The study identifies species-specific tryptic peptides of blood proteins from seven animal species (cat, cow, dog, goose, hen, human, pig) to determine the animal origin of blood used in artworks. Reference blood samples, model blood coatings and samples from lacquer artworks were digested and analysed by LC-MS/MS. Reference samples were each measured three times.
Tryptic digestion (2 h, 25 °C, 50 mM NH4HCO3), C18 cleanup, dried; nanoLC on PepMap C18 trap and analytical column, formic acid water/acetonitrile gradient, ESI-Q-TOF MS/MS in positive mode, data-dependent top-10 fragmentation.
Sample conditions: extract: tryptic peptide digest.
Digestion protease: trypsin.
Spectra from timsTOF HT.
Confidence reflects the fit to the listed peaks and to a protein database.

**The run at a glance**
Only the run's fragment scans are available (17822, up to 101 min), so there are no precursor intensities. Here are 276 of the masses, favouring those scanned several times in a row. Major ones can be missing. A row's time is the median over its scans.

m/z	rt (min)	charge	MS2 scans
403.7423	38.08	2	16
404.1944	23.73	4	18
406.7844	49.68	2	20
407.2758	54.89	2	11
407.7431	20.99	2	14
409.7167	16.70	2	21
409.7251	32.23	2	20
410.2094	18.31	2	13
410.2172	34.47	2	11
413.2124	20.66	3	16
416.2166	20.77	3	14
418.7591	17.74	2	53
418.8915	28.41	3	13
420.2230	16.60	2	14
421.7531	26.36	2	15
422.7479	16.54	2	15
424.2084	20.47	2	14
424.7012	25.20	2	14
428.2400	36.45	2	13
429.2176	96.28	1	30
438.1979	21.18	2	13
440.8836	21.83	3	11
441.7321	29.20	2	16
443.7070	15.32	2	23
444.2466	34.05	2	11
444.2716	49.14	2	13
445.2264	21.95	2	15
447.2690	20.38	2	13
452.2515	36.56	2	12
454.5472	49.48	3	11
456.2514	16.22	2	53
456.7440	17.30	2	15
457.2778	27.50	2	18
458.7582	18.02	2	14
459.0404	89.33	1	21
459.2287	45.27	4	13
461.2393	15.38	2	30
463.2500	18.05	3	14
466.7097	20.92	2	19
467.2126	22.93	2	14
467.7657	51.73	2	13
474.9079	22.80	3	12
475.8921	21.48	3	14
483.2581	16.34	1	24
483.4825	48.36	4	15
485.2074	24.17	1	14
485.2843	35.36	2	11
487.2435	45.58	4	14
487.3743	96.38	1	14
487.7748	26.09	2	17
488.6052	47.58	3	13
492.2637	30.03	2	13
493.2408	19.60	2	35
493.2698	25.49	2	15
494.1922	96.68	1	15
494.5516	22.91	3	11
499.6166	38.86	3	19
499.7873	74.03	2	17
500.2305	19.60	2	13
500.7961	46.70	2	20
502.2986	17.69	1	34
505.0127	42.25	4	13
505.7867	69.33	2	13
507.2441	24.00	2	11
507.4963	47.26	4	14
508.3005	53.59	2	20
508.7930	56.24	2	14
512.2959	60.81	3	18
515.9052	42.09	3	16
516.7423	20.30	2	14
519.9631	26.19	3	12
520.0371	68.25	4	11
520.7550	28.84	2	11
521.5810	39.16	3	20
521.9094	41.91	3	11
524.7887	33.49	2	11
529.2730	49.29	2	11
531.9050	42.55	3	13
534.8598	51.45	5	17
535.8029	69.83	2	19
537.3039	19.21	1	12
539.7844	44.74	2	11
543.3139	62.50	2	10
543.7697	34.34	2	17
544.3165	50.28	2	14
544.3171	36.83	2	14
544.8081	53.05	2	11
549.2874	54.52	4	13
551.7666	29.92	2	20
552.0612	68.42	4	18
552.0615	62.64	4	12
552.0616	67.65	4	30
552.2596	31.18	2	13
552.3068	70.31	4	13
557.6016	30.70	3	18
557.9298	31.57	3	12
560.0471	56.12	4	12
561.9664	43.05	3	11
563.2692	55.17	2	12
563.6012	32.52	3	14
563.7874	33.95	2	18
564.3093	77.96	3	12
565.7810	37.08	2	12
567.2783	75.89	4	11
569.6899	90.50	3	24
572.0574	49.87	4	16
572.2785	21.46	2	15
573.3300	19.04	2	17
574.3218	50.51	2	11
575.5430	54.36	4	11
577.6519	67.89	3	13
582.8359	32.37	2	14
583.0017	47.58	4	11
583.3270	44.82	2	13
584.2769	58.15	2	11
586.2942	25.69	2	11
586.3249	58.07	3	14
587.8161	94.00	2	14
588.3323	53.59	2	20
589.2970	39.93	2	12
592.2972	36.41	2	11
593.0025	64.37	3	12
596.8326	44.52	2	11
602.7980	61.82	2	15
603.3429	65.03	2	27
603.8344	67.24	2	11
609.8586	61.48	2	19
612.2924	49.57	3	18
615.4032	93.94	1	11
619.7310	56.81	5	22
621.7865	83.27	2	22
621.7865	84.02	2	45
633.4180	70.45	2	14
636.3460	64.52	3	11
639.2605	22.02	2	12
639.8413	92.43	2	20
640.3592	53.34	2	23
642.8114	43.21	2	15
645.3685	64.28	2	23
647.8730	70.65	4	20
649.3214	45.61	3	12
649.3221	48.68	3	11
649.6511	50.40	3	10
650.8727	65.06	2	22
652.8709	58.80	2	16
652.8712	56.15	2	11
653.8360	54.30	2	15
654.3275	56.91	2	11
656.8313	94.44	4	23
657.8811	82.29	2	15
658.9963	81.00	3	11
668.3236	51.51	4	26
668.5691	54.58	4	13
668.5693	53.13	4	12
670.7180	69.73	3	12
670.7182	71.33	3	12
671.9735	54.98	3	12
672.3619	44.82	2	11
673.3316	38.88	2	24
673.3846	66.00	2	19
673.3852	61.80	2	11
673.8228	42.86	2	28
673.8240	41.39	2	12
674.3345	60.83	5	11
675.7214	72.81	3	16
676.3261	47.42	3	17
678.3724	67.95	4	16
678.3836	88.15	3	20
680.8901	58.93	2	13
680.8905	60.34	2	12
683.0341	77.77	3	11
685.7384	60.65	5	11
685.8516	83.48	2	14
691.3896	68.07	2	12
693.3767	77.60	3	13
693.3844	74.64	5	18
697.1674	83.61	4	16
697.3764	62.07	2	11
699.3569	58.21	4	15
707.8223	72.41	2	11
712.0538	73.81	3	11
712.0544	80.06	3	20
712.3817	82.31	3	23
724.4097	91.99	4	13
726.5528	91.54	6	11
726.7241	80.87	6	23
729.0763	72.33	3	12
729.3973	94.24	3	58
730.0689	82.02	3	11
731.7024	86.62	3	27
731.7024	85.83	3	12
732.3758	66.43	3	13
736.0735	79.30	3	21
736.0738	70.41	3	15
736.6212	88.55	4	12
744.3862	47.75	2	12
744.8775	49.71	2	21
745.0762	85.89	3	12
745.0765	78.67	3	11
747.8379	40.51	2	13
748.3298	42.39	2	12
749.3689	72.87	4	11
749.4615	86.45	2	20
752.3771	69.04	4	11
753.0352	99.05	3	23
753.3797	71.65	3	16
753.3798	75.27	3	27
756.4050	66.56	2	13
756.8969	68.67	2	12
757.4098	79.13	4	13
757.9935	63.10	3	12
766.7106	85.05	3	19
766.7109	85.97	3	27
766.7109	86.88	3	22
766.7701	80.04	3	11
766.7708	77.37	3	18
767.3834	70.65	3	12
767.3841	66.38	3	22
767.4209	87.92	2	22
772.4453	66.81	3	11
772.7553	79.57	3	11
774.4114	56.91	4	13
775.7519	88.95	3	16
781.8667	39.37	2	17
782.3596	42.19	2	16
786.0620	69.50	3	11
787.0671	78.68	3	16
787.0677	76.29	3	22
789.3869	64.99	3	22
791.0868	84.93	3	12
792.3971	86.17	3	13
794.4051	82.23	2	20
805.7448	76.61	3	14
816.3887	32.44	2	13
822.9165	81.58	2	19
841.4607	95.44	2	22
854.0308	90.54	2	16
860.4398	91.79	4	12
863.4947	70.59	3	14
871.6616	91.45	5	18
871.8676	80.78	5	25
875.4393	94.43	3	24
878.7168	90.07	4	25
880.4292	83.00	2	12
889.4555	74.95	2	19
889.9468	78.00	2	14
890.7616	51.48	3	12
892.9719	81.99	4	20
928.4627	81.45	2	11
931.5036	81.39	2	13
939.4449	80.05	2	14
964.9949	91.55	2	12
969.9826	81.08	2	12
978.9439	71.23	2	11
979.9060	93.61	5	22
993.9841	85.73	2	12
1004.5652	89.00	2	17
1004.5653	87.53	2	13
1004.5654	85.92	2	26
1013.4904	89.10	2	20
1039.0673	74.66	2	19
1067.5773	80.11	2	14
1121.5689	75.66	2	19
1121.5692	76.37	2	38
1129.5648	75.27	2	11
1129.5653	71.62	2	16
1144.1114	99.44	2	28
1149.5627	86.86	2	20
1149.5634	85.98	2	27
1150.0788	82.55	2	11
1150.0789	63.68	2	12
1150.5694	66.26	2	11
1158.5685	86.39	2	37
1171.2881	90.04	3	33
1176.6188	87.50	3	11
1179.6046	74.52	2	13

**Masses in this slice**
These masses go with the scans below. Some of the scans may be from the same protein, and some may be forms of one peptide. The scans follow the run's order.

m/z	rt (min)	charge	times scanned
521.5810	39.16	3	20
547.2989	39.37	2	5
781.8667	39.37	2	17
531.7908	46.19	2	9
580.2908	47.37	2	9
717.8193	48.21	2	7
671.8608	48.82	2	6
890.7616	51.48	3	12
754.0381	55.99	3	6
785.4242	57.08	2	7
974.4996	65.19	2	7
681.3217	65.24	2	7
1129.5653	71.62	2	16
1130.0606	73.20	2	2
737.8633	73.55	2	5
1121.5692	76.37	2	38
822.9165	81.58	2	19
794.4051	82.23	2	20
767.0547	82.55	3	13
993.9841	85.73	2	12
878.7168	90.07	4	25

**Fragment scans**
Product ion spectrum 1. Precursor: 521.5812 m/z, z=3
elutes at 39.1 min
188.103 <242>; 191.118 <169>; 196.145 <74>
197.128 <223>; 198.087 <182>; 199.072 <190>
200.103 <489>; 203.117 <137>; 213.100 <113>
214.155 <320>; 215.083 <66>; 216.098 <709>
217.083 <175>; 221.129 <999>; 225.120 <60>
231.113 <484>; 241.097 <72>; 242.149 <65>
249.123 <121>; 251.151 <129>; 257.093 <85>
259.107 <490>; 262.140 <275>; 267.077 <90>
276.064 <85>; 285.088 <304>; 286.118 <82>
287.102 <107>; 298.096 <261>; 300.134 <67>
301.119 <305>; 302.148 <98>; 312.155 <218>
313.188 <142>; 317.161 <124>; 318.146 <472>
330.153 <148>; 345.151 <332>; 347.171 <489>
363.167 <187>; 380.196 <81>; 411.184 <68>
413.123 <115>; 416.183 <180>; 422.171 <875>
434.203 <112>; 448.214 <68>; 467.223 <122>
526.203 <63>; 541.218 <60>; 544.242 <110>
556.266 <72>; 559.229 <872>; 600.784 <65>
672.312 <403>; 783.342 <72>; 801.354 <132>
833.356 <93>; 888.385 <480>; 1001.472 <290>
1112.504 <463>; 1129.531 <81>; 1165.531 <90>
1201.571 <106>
Assignments: a2 at 188.10, b2-H2O at 198.09, b2-NH3 at 199.07, internal AQ at 200.10, internal QL-CO at 214.16, b2 at 216.10, internal SE at 217.08, internal TF-CO at 221.13, internal TF-H2O at 231.11, internal QL at 242.15, internal TF at 249.12, internal LH at 251.15, y2 at 262.14, internal C[+57.0215]D at 276.06, internal HC[+57.0215] at 298.10, internal AQL at 313.19, internal FAQ at 347.17, b3 at 363.17, internal LHC[+57.0215] at 411.18, internal HC[+57.0215]D at 413.12, y3 at 422.17, b4 at 434.20, internal SELH at 467.22, y4-H2O at 541.22, y9-H2O²⁺ at 556.27, y4 at 559.23, y10²⁺ at 600.78, y5 at 672.31, y6-H2O at 783.34, y6 at 801.35, y7 at 888.39, y8 at 1001.47, y9-NH3 at 1112.50, y9 at 1129.53
Top candidate: NTFAQLSELHC[+57.0215]DK
Confidence: 99%
From: Hemoglobin beta A subunit (HBB, C7EM11) (or a close relative)

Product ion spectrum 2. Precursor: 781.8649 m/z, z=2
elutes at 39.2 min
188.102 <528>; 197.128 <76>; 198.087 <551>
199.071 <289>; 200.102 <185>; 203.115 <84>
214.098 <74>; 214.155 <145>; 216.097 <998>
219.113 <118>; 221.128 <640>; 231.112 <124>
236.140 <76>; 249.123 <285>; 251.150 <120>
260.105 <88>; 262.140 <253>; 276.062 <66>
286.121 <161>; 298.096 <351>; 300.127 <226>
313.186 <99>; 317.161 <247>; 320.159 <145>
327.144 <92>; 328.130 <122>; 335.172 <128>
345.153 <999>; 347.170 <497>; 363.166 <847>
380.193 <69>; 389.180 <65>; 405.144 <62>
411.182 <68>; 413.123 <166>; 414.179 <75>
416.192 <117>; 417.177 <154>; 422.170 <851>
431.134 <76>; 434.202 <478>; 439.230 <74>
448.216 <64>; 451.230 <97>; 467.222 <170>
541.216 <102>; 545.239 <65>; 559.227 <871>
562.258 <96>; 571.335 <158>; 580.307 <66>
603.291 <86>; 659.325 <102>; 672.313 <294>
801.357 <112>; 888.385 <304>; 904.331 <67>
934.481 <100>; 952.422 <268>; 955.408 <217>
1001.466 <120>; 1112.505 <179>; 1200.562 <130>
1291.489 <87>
Same neutral mass as scan 1, at another charge and at about the same time. Recurring here: that scan's b4, y2, y3, y4, y5, y6, y7 and y8.
Assignments: a2 at 188.10, b2-H2O at 198.09, b2-NH3 at 199.07, internal AQ at 200.10, b2 at 216.10, internal FA at 219.11, internal TF-CO at 221.13, internal TF-H2O at 231.11, internal TF at 249.12, internal LH at 251.15, y2 at 262.14, internal C[+57.0215]D at 276.06, internal HC[+57.0215] at 298.10, internal AQL at 313.19, internal TFA at 320.16, a3 at 335.17, b3-H2O at 345.15, internal FAQ at 347.17, b3 at 363.17, internal ELH at 380.19, y3-NH3 at 405.14, internal LHC[+57.0215] at 411.18, internal HC[+57.0215]D at 413.12, b4-H2O at 416.19, b4-NH3 at 417.18, y3 at 422.17, b4 at 434.20, internal TFAQ at 448.22, internal SELH at 467.22, y4-H2O at 541.22, b5-NH3 at 545.24, y4 at 559.23, b5 at 562.26, y5 at 672.31, y6 at 801.36, y7 at 888.39, y8 at 1001.47, y9-NH3 at 1112.51, y10 at 1200.56
Top candidate: NTFAQLSELHC[+57.0215]DK
Confidence: 99%
From: Hemoglobin beta A subunit (HBB, C7EM11) (or a close relative)

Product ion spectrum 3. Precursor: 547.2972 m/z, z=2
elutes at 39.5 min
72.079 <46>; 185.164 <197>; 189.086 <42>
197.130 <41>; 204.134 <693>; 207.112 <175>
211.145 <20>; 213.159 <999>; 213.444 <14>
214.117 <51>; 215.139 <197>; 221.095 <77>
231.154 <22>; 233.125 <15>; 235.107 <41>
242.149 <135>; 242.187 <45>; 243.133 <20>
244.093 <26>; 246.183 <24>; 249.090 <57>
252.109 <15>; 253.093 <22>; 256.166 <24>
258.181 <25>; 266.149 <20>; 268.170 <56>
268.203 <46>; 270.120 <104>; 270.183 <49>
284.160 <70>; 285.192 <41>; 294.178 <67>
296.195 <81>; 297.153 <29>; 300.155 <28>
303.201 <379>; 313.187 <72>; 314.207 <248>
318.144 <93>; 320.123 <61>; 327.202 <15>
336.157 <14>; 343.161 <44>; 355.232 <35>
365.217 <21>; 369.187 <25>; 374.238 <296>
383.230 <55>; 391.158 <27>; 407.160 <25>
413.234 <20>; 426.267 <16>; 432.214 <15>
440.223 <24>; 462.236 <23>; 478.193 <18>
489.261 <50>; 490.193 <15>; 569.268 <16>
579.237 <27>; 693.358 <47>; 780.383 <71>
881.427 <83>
Assignments: none
Top candidate: no peptide assigned

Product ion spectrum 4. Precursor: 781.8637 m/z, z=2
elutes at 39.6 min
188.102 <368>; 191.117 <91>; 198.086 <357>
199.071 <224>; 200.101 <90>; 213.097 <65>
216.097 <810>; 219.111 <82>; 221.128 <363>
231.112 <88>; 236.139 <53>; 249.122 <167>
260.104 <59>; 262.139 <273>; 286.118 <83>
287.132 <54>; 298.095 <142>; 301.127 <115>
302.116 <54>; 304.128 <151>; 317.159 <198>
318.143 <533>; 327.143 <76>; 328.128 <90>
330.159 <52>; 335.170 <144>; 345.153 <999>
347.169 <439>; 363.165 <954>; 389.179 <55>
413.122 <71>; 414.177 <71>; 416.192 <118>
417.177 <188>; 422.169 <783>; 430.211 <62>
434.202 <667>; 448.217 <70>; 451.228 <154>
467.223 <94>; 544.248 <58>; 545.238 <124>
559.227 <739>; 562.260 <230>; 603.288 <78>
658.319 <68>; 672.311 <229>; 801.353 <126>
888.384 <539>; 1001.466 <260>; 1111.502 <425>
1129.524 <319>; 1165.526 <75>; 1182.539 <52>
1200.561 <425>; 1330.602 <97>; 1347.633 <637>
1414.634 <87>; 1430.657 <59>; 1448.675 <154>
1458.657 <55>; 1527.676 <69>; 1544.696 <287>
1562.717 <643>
The same precursor as scan 2 and at about the same time. Shared peaks include that scan's y2, y3, y4, y5, y6, y7, y8 and y10.
Assignments: a2 at 188.10, internal FA-CO at 191.12, b2-H2O at 198.09, b2-NH3 at 199.07, internal AQ at 200.10, b2 at 216.10, internal FA at 219.11, internal TF-CO at 221.13, internal TF-H2O at 231.11, internal TF at 249.12, y2 at 262.14, internal HC[+57.0215] at 298.10, a3 at 335.17, b3-H2O at 345.15, internal FAQ at 347.17, b3 at 363.17, internal HC[+57.0215]D at 413.12, b4-H2O at 416.19, b4-NH3 at 417.18, y3 at 422.17, b4 at 434.20, internal TFAQ at 448.22, internal SELH at 467.22, b5-H2O at 544.25, b5-NH3 at 545.24, y4 at 559.23, b5 at 562.26, b6-NH3 at 658.32, y5 at 672.31, y6 at 801.35, y7 at 888.38, y8 at 1001.47, y9 at 1129.52, y10 at 1200.56, y11-NH3 at 1330.60, y11 at 1347.63, y12-H2O at 1430.66, y12 at 1448.68, prec at 1562.72
Top candidate: NTFAQLSELHC[+57.0215]DK
Confidence: 99%
From: Hemoglobin beta A subunit (HBB, C7EM11) (or a close relative)

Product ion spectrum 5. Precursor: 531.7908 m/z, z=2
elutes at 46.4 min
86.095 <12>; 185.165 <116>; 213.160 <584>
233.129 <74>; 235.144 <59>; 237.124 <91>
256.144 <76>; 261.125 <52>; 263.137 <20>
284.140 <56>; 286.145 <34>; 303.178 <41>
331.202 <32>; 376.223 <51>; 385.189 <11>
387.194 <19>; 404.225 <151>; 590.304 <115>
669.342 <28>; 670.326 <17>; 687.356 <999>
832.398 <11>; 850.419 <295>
Assignments: L/I immonium at 86.10, a2 at 185.17, b2 at 213.16, internal YP-CO at 233.13, internal VY-CO at 235.14, internal PW-CO at 256.14, internal YP at 261.13, internal VY at 263.14, internal PW at 284.14, y2 at 303.18, b3 at 376.22, internal PWT at 385.19, y3-NH3 at 387.19, y3 at 404.23, y4 at 590.30, y5-H2O at 669.34, y5-NH3 at 670.33, y5 at 687.36, y6 at 850.42
Top candidate: IVYPWTQR
Confidence: 99%
From: Hemoglobin beta A subunit (HBB, C7EM11) (or a close relative)

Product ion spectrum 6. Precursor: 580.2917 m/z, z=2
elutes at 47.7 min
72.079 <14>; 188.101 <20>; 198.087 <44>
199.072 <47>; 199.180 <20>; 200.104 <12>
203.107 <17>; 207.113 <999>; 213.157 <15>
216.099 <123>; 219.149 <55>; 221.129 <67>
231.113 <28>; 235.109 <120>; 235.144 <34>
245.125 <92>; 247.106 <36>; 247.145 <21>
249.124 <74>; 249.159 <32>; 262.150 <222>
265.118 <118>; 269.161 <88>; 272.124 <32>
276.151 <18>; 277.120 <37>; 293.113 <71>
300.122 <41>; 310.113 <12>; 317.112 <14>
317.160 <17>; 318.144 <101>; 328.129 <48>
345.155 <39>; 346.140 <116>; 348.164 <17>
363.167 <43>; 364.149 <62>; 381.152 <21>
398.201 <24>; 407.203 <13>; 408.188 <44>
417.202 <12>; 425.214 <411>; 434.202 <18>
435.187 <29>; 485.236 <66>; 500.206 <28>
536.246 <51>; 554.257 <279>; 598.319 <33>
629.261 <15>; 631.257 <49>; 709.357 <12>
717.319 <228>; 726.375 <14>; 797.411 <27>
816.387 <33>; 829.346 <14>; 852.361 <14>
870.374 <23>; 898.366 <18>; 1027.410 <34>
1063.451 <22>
Compared with scan 4, this peptide measures about 403.14 Da lighter. The peaks in common include scan 4's b2, b3 and b4. Moved by the same mass: scan 4's y5 to 269.16 (y2 here), y6 to 398.20 (y3 here), y7 to 485.24 (y4 here), y8 to 598.32 (y5 here), y9 to 726.38 (y6 here).
Assignments: a2 at 188.10, b2-H2O at 198.09, b2-NH3 at 199.07, b2 at 216.10, y2 at 269.16, b3-H2O at 345.16, b3-NH3 at 346.14, b3 at 363.17, y3 at 398.20, b4 at 434.20, y4 at 485.24, y5 at 598.32, y6-NH3 at 709.36, y6 at 726.38, y7 at 797.41
Top candidate: NTFAQLSELH
Confidence: 99%
From: Hemoglobin beta A subunit (HBB, C7EM11) (or a close relative)

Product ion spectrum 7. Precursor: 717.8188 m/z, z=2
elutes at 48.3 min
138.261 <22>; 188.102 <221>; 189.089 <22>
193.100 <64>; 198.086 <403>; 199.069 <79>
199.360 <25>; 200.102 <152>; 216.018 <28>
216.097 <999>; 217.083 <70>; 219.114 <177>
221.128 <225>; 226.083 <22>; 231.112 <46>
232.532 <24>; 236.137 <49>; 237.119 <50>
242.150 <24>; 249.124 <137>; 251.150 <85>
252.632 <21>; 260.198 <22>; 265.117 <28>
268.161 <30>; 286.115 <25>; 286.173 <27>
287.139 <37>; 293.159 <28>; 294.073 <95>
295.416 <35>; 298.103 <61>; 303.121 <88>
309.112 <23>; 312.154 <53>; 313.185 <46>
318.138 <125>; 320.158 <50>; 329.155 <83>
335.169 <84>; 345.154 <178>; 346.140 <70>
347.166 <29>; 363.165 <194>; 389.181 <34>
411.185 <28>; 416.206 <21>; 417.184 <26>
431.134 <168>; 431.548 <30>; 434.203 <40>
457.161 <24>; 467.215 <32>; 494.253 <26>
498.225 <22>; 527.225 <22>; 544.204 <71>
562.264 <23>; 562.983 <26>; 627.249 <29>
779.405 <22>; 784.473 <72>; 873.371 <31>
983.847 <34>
Relative to scan 4, this peptide measures about 128.09 Da lighter. Recurring here: that scan's b2, b3, b4 and b5. Shifted by that mass: that scan's y3 to 294.07 (y2 here), y4 to 431.13 (y3 here), y8 to 873.37 (y7 here).
Assignments: a2 at 188.10, b2-H2O at 198.09, b2-NH3 at 199.07, internal AQ at 200.10, b2 at 216.10, internal SE at 217.08, internal FA at 219.11, internal TF-CO at 221.13, internal TF-H2O at 231.11, internal QL at 242.15, internal TF at 249.12, internal LH at 251.15, y2 at 294.07, internal AQL at 313.19, internal TFA at 320.16, a3 at 335.17, b3-H2O at 345.15, b3-NH3 at 346.14, b3 at 363.17, y3 at 431.13, b4 at 434.20, b5 at 562.26, y7 at 873.37
Top candidate: NTFAQLSELHC[+57.0215]D
Confidence: 99%
From: Hemoglobin beta A subunit (HBB, C7EM11) (or a close relative)

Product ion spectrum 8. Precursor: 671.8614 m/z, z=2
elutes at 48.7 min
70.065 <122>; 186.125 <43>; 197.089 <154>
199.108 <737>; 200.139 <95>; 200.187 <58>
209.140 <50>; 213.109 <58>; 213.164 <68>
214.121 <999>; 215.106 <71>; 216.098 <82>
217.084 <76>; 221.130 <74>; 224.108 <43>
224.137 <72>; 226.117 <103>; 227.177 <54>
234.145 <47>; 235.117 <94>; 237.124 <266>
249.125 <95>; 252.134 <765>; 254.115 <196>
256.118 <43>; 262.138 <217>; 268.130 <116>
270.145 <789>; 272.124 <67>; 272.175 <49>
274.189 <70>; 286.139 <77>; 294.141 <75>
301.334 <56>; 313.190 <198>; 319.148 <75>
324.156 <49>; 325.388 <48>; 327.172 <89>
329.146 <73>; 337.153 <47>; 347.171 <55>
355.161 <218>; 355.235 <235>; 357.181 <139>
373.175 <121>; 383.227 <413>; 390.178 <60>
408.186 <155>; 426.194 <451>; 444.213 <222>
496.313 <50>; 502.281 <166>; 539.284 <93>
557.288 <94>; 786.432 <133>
Assignments: P immonium at 70.07, internal PTA-H2O at 252.13, b3-H2O at 254.12, internal SPT-H2O at 268.13, internal PTA at 270.15, b3 at 272.12, y2 at 274.19, internal SPT at 286.14, b4-H2O at 355.16, internal AILG at 355.24, internal SPTA at 357.18, b4 at 373.18, internal PTAI at 383.23, b5-H2O at 426.19, b5 at 444.21, internal PTAIL at 496.31, y4 at 502.28, b6-H2O at 539.28, b6 at 557.29, y7 at 786.43
Top candidate: SSPTAILGNPMVR
Confidence: 99%
From: Hemoglobin beta A subunit (HBB, C7EM11) (or a close relative)

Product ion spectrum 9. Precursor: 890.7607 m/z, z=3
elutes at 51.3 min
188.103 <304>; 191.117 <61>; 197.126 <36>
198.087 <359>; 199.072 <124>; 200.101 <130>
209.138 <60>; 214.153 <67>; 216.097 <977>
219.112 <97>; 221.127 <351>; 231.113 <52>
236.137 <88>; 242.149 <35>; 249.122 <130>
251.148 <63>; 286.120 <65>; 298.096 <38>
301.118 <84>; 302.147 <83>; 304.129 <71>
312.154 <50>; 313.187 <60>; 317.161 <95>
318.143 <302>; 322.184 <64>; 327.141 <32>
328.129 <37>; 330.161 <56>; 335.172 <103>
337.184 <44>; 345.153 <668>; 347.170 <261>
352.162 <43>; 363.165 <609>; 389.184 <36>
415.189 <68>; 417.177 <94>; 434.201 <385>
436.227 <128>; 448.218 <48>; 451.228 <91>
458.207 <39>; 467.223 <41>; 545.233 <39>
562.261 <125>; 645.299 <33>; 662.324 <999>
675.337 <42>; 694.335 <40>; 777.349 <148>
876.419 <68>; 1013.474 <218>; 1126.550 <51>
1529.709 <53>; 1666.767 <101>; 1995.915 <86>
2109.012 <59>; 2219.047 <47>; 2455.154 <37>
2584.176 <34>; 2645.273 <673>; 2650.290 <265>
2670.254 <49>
Relative to scan 1, this peptide measures about 1107.54 Da heavier. Shared peaks include scan 1's b2, b3 and b4. Moved by the same mass: that scan's y3 to 1529.71 (y12 here), y4 to 1666.77 (y13 here), y7 to 1995.92 (y16 here), y8 to 2109.01 (y17 here).
Assignments: a2 at 188.10, internal FA-CO at 191.12, b2-H2O at 198.09, b2-NH3 at 199.07, internal AQ at 200.10, internal QL-CO at 214.15, b2 at 216.10, internal FA at 219.11, internal TF-CO at 221.13, internal TF-H2O at 231.11, internal QL at 242.15, internal TF at 249.12, internal LH at 251.15, internal HC[+57.0215] at 298.10, internal VDP at 312.15, internal AQL at 313.19, y2 at 322.18, a3 at 335.17, b3-H2O at 345.15, internal FAQ at 347.17, internal HVD at 352.16, b3 at 363.17, y6²⁺ at 389.18, b4-NH3 at 417.18, b4 at 434.20, y3 at 436.23, internal TFAQ at 448.22, internal SELH at 467.22, b5-NH3 at 545.23, b5 at 562.26, y5-NH3 at 645.30, y5 at 662.32, b6 at 675.34, y6 at 777.35, y7 at 876.42, y8 at 1013.47, y9 at 1126.55, y12 at 1529.71, y13 at 1666.77, y16 at 1995.92, y17 at 2109.01, y18-H2O at 2219.05, y20 at 2455.15, prec at 2670.25
Top candidate: NTFAQLSELHC[+57.0215]DKLHVDPENFR
Confidence: 99%
From: Hemoglobin beta A subunit (HBB, C7EM11) (or a close relative)

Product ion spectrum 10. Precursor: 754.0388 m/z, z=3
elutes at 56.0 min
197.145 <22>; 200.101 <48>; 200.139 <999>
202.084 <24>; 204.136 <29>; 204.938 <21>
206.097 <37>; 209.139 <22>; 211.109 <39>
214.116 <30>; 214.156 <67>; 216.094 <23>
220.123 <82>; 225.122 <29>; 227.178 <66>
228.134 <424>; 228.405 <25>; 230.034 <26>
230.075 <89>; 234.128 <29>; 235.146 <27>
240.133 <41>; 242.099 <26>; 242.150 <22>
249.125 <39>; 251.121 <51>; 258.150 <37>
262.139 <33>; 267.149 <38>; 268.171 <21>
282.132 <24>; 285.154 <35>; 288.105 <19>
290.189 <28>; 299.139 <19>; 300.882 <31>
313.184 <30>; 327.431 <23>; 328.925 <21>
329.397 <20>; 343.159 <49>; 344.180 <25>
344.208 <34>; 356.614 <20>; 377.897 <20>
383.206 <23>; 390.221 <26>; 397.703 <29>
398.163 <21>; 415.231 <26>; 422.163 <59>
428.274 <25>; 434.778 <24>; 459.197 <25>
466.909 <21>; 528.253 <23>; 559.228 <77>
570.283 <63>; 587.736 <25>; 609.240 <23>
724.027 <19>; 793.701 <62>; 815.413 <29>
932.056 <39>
Compared with scan 1, this peptide measures about 697.37 Da heavier. The peaks in common include that scan's y2, y3 and y4.
Assignments: internal AQ at 200.10, a2 at 200.14, b2-NH3 at 211.11, internal QL-CO at 214.16, b2 at 228.13, internal DN at 230.08, internal QL at 242.15, y2 at 262.14, internal AQL at 313.18, b3 at 343.16, y3 at 422.16, y4 at 559.23, b5 at 570.28
Top candidate: NLDNIKNTFAQLSELHC[+57.0215]DK
Confidence: 90%
From: Hemoglobin beta A subunit (HBB, C7EM11) (or a close relative)

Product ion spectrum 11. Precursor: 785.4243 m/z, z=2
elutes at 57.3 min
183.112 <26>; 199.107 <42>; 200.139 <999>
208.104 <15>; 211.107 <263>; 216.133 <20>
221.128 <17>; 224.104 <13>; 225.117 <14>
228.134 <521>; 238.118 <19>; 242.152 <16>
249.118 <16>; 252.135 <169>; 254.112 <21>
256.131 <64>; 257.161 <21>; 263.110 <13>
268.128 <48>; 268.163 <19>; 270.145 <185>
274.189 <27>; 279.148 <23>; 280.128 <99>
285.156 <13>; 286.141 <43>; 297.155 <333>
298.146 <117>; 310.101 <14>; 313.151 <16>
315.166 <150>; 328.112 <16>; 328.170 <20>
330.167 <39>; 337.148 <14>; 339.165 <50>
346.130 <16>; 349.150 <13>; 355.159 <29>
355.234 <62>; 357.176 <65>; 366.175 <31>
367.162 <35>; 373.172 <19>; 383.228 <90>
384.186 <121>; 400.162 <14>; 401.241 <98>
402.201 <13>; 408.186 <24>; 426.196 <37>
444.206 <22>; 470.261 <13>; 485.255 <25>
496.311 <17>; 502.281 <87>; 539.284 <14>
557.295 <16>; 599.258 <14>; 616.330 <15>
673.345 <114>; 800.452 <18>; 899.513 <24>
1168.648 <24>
Assignments: internal PT at 199.11, a2 at 200.14, b2-NH3 at 211.11, b2 at 228.13, internal PTA-H2O at 252.14, y2-NH3 at 257.16, internal SPT-H2O at 268.13, internal PTA at 270.15, y2 at 274.19, internal LGN at 285.16, internal SPT at 286.14, b3-H2O at 297.16, b3-NH3 at 298.15, b3 at 315.17, internal PMV at 328.17, internal AILG at 355.23, internal SPTA at 357.18, internal SSPT at 373.17, internal PTAI at 383.23, b4-H2O at 384.19, internal GNPM at 400.16, b4 at 402.20, y4-NH3 at 485.26, internal PTAIL at 496.31, y4 at 502.28, y5 at 616.33, y6 at 673.35, y8 at 899.51, y11 at 1168.65
Top candidate: NLSSPTAILGNPMVR
Confidence: 99%
From: Hemoglobin beta A subunit (HBB, C7EM11) (or a close relative)

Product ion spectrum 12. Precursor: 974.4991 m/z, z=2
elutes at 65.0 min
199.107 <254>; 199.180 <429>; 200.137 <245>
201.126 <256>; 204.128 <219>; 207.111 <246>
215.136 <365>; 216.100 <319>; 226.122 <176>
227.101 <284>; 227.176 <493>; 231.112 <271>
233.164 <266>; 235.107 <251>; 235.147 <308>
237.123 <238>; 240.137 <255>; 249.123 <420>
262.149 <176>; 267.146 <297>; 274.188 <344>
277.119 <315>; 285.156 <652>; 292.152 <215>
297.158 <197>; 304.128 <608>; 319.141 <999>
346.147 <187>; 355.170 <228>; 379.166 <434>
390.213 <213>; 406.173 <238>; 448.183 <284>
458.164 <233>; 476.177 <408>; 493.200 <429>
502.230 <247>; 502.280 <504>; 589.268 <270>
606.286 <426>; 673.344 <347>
Against scan 11, the neutral mass is about 378.15 Da heavier. Recurring here: that scan's y2, y4 and y6. Moved by the same mass: that scan's b2 to 606.29 (b6 here).
Assignments: y2 at 274.19, internal GNL at 285.16, b3-H2O at 304.13, internal FGN at 319.14, b4 at 379.17, internal SFGN at 406.17, b5-NH3 at 476.18, b5 at 493.20, y4 at 502.28, b6-NH3 at 589.27, b6 at 606.29, y6 at 673.34
Top candidate: SSFGNLSSPTAILGNPMVR
Confidence: 60%
From: Hemoglobin beta A subunit (HBB, C7EM11) (or a close relative), if the peptide is right

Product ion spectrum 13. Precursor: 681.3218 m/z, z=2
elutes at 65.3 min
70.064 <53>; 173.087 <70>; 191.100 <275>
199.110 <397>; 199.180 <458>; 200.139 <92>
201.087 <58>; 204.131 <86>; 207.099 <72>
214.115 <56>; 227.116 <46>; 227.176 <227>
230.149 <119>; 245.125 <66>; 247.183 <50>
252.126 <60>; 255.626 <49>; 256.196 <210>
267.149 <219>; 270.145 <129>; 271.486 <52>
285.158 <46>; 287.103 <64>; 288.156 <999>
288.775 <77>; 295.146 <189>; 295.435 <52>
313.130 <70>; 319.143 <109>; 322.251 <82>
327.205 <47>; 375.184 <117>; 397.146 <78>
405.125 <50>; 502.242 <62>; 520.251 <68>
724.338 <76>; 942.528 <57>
Assignments: P immonium at 70.06, y2 at 191.10, a2 at 267.15, y3-H2O at 270.15, internal GNL at 285.16, y3 at 288.16, b2 at 295.15, y4 at 375.18
Top candidate: FFSSFGNLSSPTA
Confidence: 80%
From: Hemoglobin beta A subunit (HBB, C7EM11) (or a close relative), if the peptide is right

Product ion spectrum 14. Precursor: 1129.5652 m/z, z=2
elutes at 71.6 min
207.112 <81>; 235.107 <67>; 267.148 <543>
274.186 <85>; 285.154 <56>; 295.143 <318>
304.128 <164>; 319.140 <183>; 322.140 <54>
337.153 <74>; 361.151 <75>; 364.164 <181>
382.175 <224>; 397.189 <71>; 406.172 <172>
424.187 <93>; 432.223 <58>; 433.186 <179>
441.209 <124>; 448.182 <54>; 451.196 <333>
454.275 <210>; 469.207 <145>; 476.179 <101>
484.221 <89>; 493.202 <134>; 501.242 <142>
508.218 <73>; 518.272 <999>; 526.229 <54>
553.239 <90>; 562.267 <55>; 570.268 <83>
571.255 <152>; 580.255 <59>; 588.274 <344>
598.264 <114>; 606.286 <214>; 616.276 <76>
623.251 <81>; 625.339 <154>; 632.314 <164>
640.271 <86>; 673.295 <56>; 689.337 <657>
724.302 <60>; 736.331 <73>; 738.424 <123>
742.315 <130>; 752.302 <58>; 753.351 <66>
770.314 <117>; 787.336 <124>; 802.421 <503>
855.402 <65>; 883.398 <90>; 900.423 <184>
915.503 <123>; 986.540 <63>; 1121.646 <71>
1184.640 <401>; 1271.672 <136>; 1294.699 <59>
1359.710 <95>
Assignments: internal FS-CO at 207.11, internal FS at 235.11, a2 at 267.15, y2 at 274.19, internal GNL at 285.15, b2 at 295.14, internal FSS-H2O at 304.13, internal FGN at 319.14, internal FSS at 322.14, b3-H2O at 364.16, b3 at 382.18, internal SFGN at 406.17, internal FGNL at 432.22, a4 at 441.21, b4-H2O at 451.20, y4-CH4SO at 454.28, b4 at 469.21, y4-NH3 at 501.24, y4 at 518.27, b5-H2O at 598.26, b5 at 616.28, y6-CH4SO at 625.34, y5 at 632.31, b6 at 673.30, y6 at 689.34, y7-CH4SO at 738.42, b7-NH3 at 770.31, b7 at 787.34, y7 at 802.42, b8-NH3 at 883.40, b8 at 900.42, y8 at 915.50, y9 at 986.54, y11 at 1184.64, y12 at 1271.67, y13-CH4SO at 1294.70
Top candidate: FFSSFGNLSSPTAILGNPM[+15.9949]VR
Confidence: 98%
From: Hemoglobin beta A subunit (HBB, C7EM11) (or a close relative)

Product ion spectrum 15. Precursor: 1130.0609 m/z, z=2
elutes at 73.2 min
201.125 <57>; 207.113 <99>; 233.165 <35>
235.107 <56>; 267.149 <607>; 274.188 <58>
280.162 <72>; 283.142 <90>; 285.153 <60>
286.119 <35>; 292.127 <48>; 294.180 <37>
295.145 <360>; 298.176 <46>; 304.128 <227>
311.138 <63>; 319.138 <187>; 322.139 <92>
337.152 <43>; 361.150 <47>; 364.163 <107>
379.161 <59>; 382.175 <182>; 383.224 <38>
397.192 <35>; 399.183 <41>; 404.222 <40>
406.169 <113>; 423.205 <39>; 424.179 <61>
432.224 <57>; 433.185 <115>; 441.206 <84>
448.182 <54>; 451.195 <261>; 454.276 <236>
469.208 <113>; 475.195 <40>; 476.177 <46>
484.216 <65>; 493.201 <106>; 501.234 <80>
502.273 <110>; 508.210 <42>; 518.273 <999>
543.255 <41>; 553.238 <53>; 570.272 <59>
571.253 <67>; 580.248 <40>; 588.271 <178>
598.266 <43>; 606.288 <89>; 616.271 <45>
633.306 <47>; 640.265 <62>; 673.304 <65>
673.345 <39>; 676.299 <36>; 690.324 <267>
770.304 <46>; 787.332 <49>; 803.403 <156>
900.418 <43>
Compared with scan 14, this peptide measures about 0.99 Da heavier. Recurring here: scan 14's b3, b4, b5, b6, b7, b8, y2 and y4. Shifted by that mass: that scan's y5 to 633.31, y6 to 690.32, y7 to 803.40.
Assignments: internal LS at 201.13, internal FS-CO at 207.11, internal FS at 235.11, a2 at 267.15, y2 at 274.19, internal GNL at 285.15, internal SFG at 292.13, b2 at 295.15, internal FSS-H2O at 304.13, internal FGN at 319.14, internal FSS at 322.14, b3-H2O at 364.16, internal SSFG at 379.16, b3 at 382.18, internal SFGN at 406.17, internal FGNL at 432.22, b4-H2O at 451.20, y4-CH4SO at 454.28, b4 at 469.21, y4 at 518.27, b5-H2O at 598.27, b5 at 616.27, y5 at 633.31, b6 at 673.30, y6 at 690.32, b7-NH3 at 770.30, b7 at 787.33, y7 at 803.40, b8 at 900.42
Top candidate: FFSSFGNLSSPTAILGN[+0.9840]PM[+15.9949]VR
Confidence: 85%
Alternative assignments: FFSSFGNLSSPTAILGN[+0.9840]P[+15.9949]MVR [10%]
From: Hemoglobin beta A subunit (HBB, C7EM11) (or a close relative)

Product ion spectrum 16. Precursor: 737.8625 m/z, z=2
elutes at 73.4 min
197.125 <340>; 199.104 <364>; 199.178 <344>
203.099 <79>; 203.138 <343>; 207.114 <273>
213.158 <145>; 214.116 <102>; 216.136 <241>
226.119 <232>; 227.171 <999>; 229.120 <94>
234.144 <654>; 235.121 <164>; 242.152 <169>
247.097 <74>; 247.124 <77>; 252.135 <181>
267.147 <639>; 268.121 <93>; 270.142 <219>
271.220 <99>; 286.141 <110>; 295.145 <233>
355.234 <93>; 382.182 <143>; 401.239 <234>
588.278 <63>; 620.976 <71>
Relative to scan 14, this peptide measures about 783.41 Da lighter. The peaks in common include scan 14's b2 and b3. Shifted by that mass: that scan's y9 to 203.14 (y2 here), y11 to 401.24 (y4 here).
Assignments: y2 at 203.14, a2 at 267.15, internal SPT at 286.14, b2 at 295.15, b3 at 382.18, y4 at 401.24
Top candidate: FFSSFGNLSSPTAI
Confidence: 75%
From: Hemoglobin beta A subunit (HBB, C7EM11) (or a close relative), if the peptide is right

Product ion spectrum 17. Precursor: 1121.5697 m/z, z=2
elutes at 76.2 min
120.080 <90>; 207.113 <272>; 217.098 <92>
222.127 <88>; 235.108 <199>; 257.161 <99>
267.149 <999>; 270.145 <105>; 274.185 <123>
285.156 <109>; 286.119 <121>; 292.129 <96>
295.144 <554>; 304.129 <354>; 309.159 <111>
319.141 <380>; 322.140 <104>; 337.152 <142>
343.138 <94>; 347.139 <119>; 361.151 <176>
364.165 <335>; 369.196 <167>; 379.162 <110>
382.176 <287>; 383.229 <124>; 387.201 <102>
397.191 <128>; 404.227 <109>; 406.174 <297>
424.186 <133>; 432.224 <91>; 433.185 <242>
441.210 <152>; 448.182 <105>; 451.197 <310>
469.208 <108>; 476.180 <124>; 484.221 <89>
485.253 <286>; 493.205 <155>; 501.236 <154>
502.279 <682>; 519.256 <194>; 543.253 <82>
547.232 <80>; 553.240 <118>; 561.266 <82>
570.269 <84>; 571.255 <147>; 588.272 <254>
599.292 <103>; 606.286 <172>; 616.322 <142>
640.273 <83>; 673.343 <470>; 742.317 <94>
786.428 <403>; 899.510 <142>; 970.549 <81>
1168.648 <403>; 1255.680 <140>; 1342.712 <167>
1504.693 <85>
Against scan 14, this peptide measures about 15.99 Da lighter. Recurring here: scan 14's b2, b3, b4 and y2. Moved by the same mass: scan 14's y4 to 502.28, y5 to 616.32, y6 to 673.34, y7 to 786.43, y8 to 899.51.
Assignments: F immonium at 120.08, internal FS-CO at 207.11, internal FS-H2O at 217.10, internal FS at 235.11, y2-NH3 at 257.16, a2 at 267.15, internal PTA at 270.15, y2 at 274.19, internal GNL at 285.16, internal SFG at 292.13, b2 at 295.14, internal FSS-H2O at 304.13, internal FGN at 319.14, internal FSS at 322.14, b3-H2O at 364.17, internal SSFG at 379.16, b3 at 382.18, internal PTAI at 383.23, internal SFGN at 406.17, internal FGNL at 432.22, a4 at 441.21, b4-H2O at 451.20, b4 at 469.21, y4-NH3 at 485.25, y4 at 502.28, y5-NH3 at 599.29, y5 at 616.32, y6 at 673.34, y7 at 786.43, y8 at 899.51, y9 at 970.55, y11 at 1168.65, y12 at 1255.68, y13 at 1342.71
Top candidate: FFSSFGNLSSPTAILGNPMVR
Confidence: 99%
From: Hemoglobin beta A subunit (HBB, C7EM11) (or a close relative)

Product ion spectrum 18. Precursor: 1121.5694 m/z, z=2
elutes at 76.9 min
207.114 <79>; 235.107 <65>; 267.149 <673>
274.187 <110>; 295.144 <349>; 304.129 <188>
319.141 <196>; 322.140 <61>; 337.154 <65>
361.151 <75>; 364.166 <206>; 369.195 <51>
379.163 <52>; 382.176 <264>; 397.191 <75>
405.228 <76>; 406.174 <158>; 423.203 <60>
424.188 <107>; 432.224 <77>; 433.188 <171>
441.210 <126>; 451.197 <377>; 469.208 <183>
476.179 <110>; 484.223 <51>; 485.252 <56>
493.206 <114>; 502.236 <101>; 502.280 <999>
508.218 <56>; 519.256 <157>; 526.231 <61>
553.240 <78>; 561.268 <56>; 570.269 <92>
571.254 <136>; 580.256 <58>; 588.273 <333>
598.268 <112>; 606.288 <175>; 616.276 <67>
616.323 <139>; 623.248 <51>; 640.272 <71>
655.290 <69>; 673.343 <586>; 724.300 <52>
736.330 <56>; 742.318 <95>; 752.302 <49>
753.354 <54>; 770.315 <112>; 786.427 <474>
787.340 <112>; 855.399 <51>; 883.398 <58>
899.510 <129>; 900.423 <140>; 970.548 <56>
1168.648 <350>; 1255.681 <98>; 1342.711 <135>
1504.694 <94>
The same precursor as scan 17. Shared peaks include that scan's y5, y6, y7, y8, y9, y11, y12 and y13.
Assignments: internal FS-CO at 207.11, internal FS at 235.11, a2 at 267.15, y2 at 274.19, b2 at 295.14, internal FSS-H2O at 304.13, internal FGN at 319.14, internal FSS at 322.14, b3-H2O at 364.17, internal SSFG at 379.16, b3 at 382.18, y3 at 405.23, internal SFGN at 406.17, internal FGNL at 432.22, a4 at 441.21, b4-H2O at 451.20, b4 at 469.21, y4-NH3 at 485.25, y4 at 502.28, b5-H2O at 598.27, b5 at 616.28, y5 at 616.32, b6-H2O at 655.29, y6 at 673.34, b7-NH3 at 770.32, y7 at 786.43, b7 at 787.34, b8-NH3 at 883.40, y8 at 899.51, b8 at 900.42, y9 at 970.55, y11 at 1168.65, y12 at 1255.68, y13 at 1342.71
Top candidate: FFSSFGNLSSPTAILGNPMVR
Confidence: 99%
From: Hemoglobin beta A subunit (HBB, C7EM11) (or a close relative)

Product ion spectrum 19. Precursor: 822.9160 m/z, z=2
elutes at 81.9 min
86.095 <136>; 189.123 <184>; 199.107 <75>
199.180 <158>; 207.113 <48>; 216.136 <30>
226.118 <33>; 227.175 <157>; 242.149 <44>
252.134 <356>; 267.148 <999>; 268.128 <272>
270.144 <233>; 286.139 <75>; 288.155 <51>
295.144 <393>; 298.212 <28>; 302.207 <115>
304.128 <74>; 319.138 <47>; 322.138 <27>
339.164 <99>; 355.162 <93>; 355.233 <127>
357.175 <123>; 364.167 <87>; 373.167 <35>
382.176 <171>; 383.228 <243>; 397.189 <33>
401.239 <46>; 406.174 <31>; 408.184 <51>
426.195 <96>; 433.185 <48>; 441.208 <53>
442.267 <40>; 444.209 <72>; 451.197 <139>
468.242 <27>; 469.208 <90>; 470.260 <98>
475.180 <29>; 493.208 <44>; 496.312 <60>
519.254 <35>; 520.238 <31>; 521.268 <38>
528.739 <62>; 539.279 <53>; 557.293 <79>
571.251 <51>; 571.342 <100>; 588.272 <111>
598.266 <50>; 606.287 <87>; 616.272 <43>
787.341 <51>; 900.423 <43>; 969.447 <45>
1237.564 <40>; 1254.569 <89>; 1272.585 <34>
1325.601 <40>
Compared with scan 18, the neutral mass is about 597.31 Da lighter. The peaks in common include scan 18's b2, b3, b4, b5, b7 and b8. Shifted by that mass: that scan's y7 to 189.12 (y2 here), y8 to 302.21 (y3 here), y11 to 571.34 (y6 here).
Assignments: L/I immonium at 86.10, y2 at 189.12, internal PT at 199.11, internal IL-CO at 199.18, internal IL at 227.18, internal PTA-H2O at 252.13, a2 at 267.15, internal SPT-H2O at 268.13, internal PTA at 270.14, internal SPT at 286.14, internal LSS at 288.16, b2 at 295.14, internal AIL at 298.21, y3 at 302.21, internal FSS-H2O at 304.13, internal FGN at 319.14, internal FSS at 322.14, y4-H2O at 355.23, internal SPTA at 357.18, b3-H2O at 364.17, b3 at 382.18, internal PTAI at 383.23, internal SFGN at 406.17, b4-H2O at 451.20, b4 at 469.21, internal PTAIL at 496.31, y6 at 571.34, b5-H2O at 598.27, b5 at 616.27, b7 at 787.34, b8 at 900.42, b9-H2O at 969.45, b12-H2O at 1254.57, b12 at 1272.59, b13-H2O at 1325.60
Top candidate: FFSSFGNLSSPTAILG
Confidence: 99%
From: Hemoglobin beta A subunit (HBB, C7EM11) (or a close relative)

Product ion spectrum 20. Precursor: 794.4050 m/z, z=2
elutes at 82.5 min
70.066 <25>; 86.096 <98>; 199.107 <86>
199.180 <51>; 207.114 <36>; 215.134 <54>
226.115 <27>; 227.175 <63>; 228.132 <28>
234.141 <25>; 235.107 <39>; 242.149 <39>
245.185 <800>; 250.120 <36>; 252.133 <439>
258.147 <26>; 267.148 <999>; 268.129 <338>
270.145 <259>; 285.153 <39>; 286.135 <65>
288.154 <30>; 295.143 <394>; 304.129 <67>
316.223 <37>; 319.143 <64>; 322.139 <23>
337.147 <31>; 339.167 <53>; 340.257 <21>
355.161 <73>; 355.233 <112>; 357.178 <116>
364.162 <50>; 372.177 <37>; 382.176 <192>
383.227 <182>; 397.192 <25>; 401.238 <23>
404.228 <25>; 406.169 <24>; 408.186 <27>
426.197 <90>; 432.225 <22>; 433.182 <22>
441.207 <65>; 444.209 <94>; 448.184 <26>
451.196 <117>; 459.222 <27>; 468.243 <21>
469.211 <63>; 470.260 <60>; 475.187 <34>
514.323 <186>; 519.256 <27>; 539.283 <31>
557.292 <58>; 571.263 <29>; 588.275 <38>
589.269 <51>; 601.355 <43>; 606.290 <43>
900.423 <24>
Relative to scan 19, this peptide measures about 57.02 Da lighter. The peaks in common include scan 19's b2, b3, b4 and b8. Moved by the same mass: that scan's y3 to 245.19 (y2 here), y6 to 514.32 (y5 here).
Assignments: P immonium at 70.07, L/I immonium at 86.10, internal PT at 199.11, internal FS-CO at 207.11, y2-H2O at 227.18, internal FS at 235.11, y2 at 245.19, internal PTA-H2O at 252.13, a2 at 267.15, internal PTA at 270.15, internal GNL at 285.15, internal LSS at 288.15, b2 at 295.14, internal FSS-H2O at 304.13, y3 at 316.22, internal FSS at 322.14, internal SPTA at 357.18, b3-H2O at 364.16, b3 at 382.18, internal PTAI at 383.23, internal SFGN at 406.17, internal FGNL at 432.23, b4-H2O at 451.20, b4 at 469.21, y5 at 514.32, y6 at 601.36, b8 at 900.42
Top candidate: FFSSFGNLSSPTAIL
Confidence: 99%
From: Hemoglobin beta A subunit (HBB, C7EM11) (or a close relative)

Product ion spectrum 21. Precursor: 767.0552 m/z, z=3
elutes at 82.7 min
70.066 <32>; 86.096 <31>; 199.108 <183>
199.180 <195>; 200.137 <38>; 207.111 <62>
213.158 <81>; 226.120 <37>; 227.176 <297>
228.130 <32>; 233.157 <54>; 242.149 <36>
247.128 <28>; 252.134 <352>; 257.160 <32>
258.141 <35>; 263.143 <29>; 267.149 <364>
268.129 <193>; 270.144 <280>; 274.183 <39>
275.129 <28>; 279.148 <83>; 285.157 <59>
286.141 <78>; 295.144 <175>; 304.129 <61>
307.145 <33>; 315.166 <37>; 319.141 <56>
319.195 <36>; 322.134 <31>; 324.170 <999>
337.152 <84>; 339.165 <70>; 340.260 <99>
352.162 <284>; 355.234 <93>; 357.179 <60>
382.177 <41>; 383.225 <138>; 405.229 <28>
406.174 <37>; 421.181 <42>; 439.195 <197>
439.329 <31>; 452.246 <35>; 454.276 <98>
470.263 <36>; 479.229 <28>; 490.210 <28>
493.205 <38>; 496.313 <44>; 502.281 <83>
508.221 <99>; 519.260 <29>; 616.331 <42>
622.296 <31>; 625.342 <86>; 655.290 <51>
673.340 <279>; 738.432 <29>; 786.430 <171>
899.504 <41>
Assignments: P immonium at 70.07, L/I immonium at 86.10, internal PTA-H2O at 252.13, y2-NH3 at 257.16, internal PTA at 270.14, y2 at 274.18, internal GNL at 285.16, internal NLS at 315.17, internal FGN at 319.14, a2 at 324.17, b2 at 352.16, internal AILG at 355.23, internal PTAI at 383.23, y3 at 405.23, b3-H2O at 421.18, b3 at 439.20, internal PTAIL at 496.31, y4 at 502.28, b4-H2O at 508.22, y5 at 616.33, b5-H2O at 655.29, y6 at 673.34, y7 at 786.43, y8 at 899.50
Top candidate: [+57.0215]-FFSSFGNLSSPTAILGNPMVR
Confidence: 40%
From: Hemoglobin beta A subunit (HBB, C7EM11) (or a close relative), if the peptide is right

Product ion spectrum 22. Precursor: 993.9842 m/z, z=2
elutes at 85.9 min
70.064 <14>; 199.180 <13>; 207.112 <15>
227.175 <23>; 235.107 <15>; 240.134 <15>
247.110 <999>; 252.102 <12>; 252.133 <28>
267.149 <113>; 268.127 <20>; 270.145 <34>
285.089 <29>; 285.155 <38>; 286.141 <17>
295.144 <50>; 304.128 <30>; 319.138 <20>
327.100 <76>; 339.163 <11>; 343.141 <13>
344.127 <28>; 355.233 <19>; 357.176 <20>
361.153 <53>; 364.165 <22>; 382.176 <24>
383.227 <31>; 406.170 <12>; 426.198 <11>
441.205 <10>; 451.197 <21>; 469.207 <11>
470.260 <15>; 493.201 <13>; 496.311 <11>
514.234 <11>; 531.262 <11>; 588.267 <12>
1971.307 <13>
Relative to scan 18, this peptide measures about 255.17 Da lighter. Recurring here: that scan's b2, b3 and b4. Shifted by that mass: scan 18's y4 to 247.11 (y2 here), y5 to 361.15 (y3 here), y7 to 531.26 (y5 here).
Assignments: P immonium at 70.06, internal IL-CO at 199.18, internal FS-CO at 207.11, internal IL at 227.18, internal FS at 235.11, y2 at 247.11, internal PTA-H2O at 252.13, a2 at 267.15, internal SPT-H2O at 268.13, internal PTA at 270.15, internal GNL at 285.16, internal SPT at 286.14, b2 at 295.14, internal FGN at 319.14, y3-H2O at 343.14, y3-NH3 at 344.13, internal AILG at 355.23, internal SPTA at 357.18, y3 at 361.15, b3-H2O at 364.17, b3 at 382.18, internal PTAI at 383.23, internal SFGN at 406.17, b4-H2O at 451.20, b4 at 469.21, internal PTAIL at 496.31, y5-NH3 at 514.23, y5 at 531.26
Top candidate: FFSSFGNLSSPTAILGNPM
Confidence: 90%
From: Hemoglobin beta A subunit (HBB, C7EM11) (or a close relative)

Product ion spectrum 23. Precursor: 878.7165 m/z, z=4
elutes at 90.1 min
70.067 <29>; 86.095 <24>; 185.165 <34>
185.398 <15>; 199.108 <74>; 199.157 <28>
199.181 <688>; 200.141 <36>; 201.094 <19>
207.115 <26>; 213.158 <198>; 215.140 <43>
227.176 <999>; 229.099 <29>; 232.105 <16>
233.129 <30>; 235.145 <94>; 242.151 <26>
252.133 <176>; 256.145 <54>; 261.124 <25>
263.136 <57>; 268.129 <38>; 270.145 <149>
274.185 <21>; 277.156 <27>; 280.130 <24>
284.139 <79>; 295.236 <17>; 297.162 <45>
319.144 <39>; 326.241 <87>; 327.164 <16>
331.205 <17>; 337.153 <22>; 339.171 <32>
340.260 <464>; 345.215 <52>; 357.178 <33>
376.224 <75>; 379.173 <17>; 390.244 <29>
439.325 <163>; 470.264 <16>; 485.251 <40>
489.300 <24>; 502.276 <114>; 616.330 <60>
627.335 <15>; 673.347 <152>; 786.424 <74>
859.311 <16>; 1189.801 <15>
Relative to scan 17, this peptide measures about 1269.71 Da heavier. Shared peaks include that scan's y2, y4, y5, y6 and y7.
Assignments: P immonium at 70.07, L/I immonium at 86.10, internal IV-CO at 185.17, internal PT at 199.11, a2 at 199.18, internal IV at 213.16, b2 at 227.18, internal PM at 229.10, internal YP-CO at 233.13, internal VY-CO at 235.15, internal PTA-H2O at 252.13, internal PW-CO at 256.15, internal YP at 261.12, internal VY at 263.14, internal PTA at 270.15, y2 at 274.19, internal PW at 284.14, internal LIV at 326.24, b3 at 340.26, internal SPTA at 357.18, internal IVY at 376.22, b4 at 439.33, y4-NH3 at 485.25, y4 at 502.28, y5 at 616.33, y6 at 673.35, y7 at 786.42
Top candidate: LLIVYPWTQRFFSSFGNLSSPTAILGNPMVR
Confidence: 90%
From: Hemoglobin beta A subunit (HBB, C7EM11) (or a close relative)

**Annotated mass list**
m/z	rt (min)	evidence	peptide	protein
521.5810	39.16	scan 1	NTFAQLSELHC[+57.0215]DK	HBB (or a close relative)
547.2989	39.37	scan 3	unknown	-
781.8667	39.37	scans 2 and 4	NTFAQLSELHC[+57.0215]DK	HBB (or a close relative)
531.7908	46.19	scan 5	IVYPWTQR	HBB (or a close relative)
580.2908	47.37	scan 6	NTFAQLSELH	HBB (or a close relative)
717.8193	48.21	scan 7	NTFAQLSELHC[+57.0215]D	HBB (or a close relative)
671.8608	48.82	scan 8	SSPTAILGNPMVR	HBB (or a close relative)
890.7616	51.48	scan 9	NTFAQLSELHC[+57.0215]DKLHVDPENFR	HBB (or a close relative)
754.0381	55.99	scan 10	NLDNIKNTFAQLSELHC[+57.0215]DK	HBB (or a close relative)
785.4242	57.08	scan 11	NLSSPTAILGNPMVR	HBB (or a close relative)
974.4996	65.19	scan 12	SSFGNLSSPTAILGNPMVR (uncertain)	HBB (or a close relative), if the peptide is right
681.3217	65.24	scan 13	FFSSFGNLSSPTA (uncertain)	HBB (or a close relative), if the peptide is right
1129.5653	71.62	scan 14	FFSSFGNLSSPTAILGNPM[+15.9949]VR	HBB (or a close relative)
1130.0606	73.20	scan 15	FFSSFGNLSSPTAILGN[+0.9840]PM[+15.9949]VR (site uncertain)	HBB (or a close relative)
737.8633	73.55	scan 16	FFSSFGNLSSPTAI (uncertain)	HBB (or a close relative), if the peptide is right
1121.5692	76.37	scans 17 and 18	FFSSFGNLSSPTAILGNPMVR	HBB (or a close relative)
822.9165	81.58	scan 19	FFSSFGNLSSPTAILG	HBB (or a close relative)
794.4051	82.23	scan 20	FFSSFGNLSSPTAIL	HBB (or a close relative)
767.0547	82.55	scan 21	[+57.0215]-FFSSFGNLSSPTAILGNPMVR (only a guess)	HBB (or a close relative), if the peptide is right
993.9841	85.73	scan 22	FFSSFGNLSSPTAILGNPM	HBB (or a close relative)
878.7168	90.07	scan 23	LLIVYPWTQRFFSSFGNLSSPTAILGNPMVR	HBB (or a close relative)

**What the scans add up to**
- Scans 1, 2, 4, 5, 6, 7, 8, 9, 10, 11, 14, 15, 17, 18, 19, 20, 22 and 23: 13 peptides of Hemoglobin beta A subunit (HBB, C7EM11). These scans cover residues 32-62 and 78-105 of its 147 residues. 1 of the peptides could also come from a close relative. Scans 12, 13, 16 and 21 may belong here too.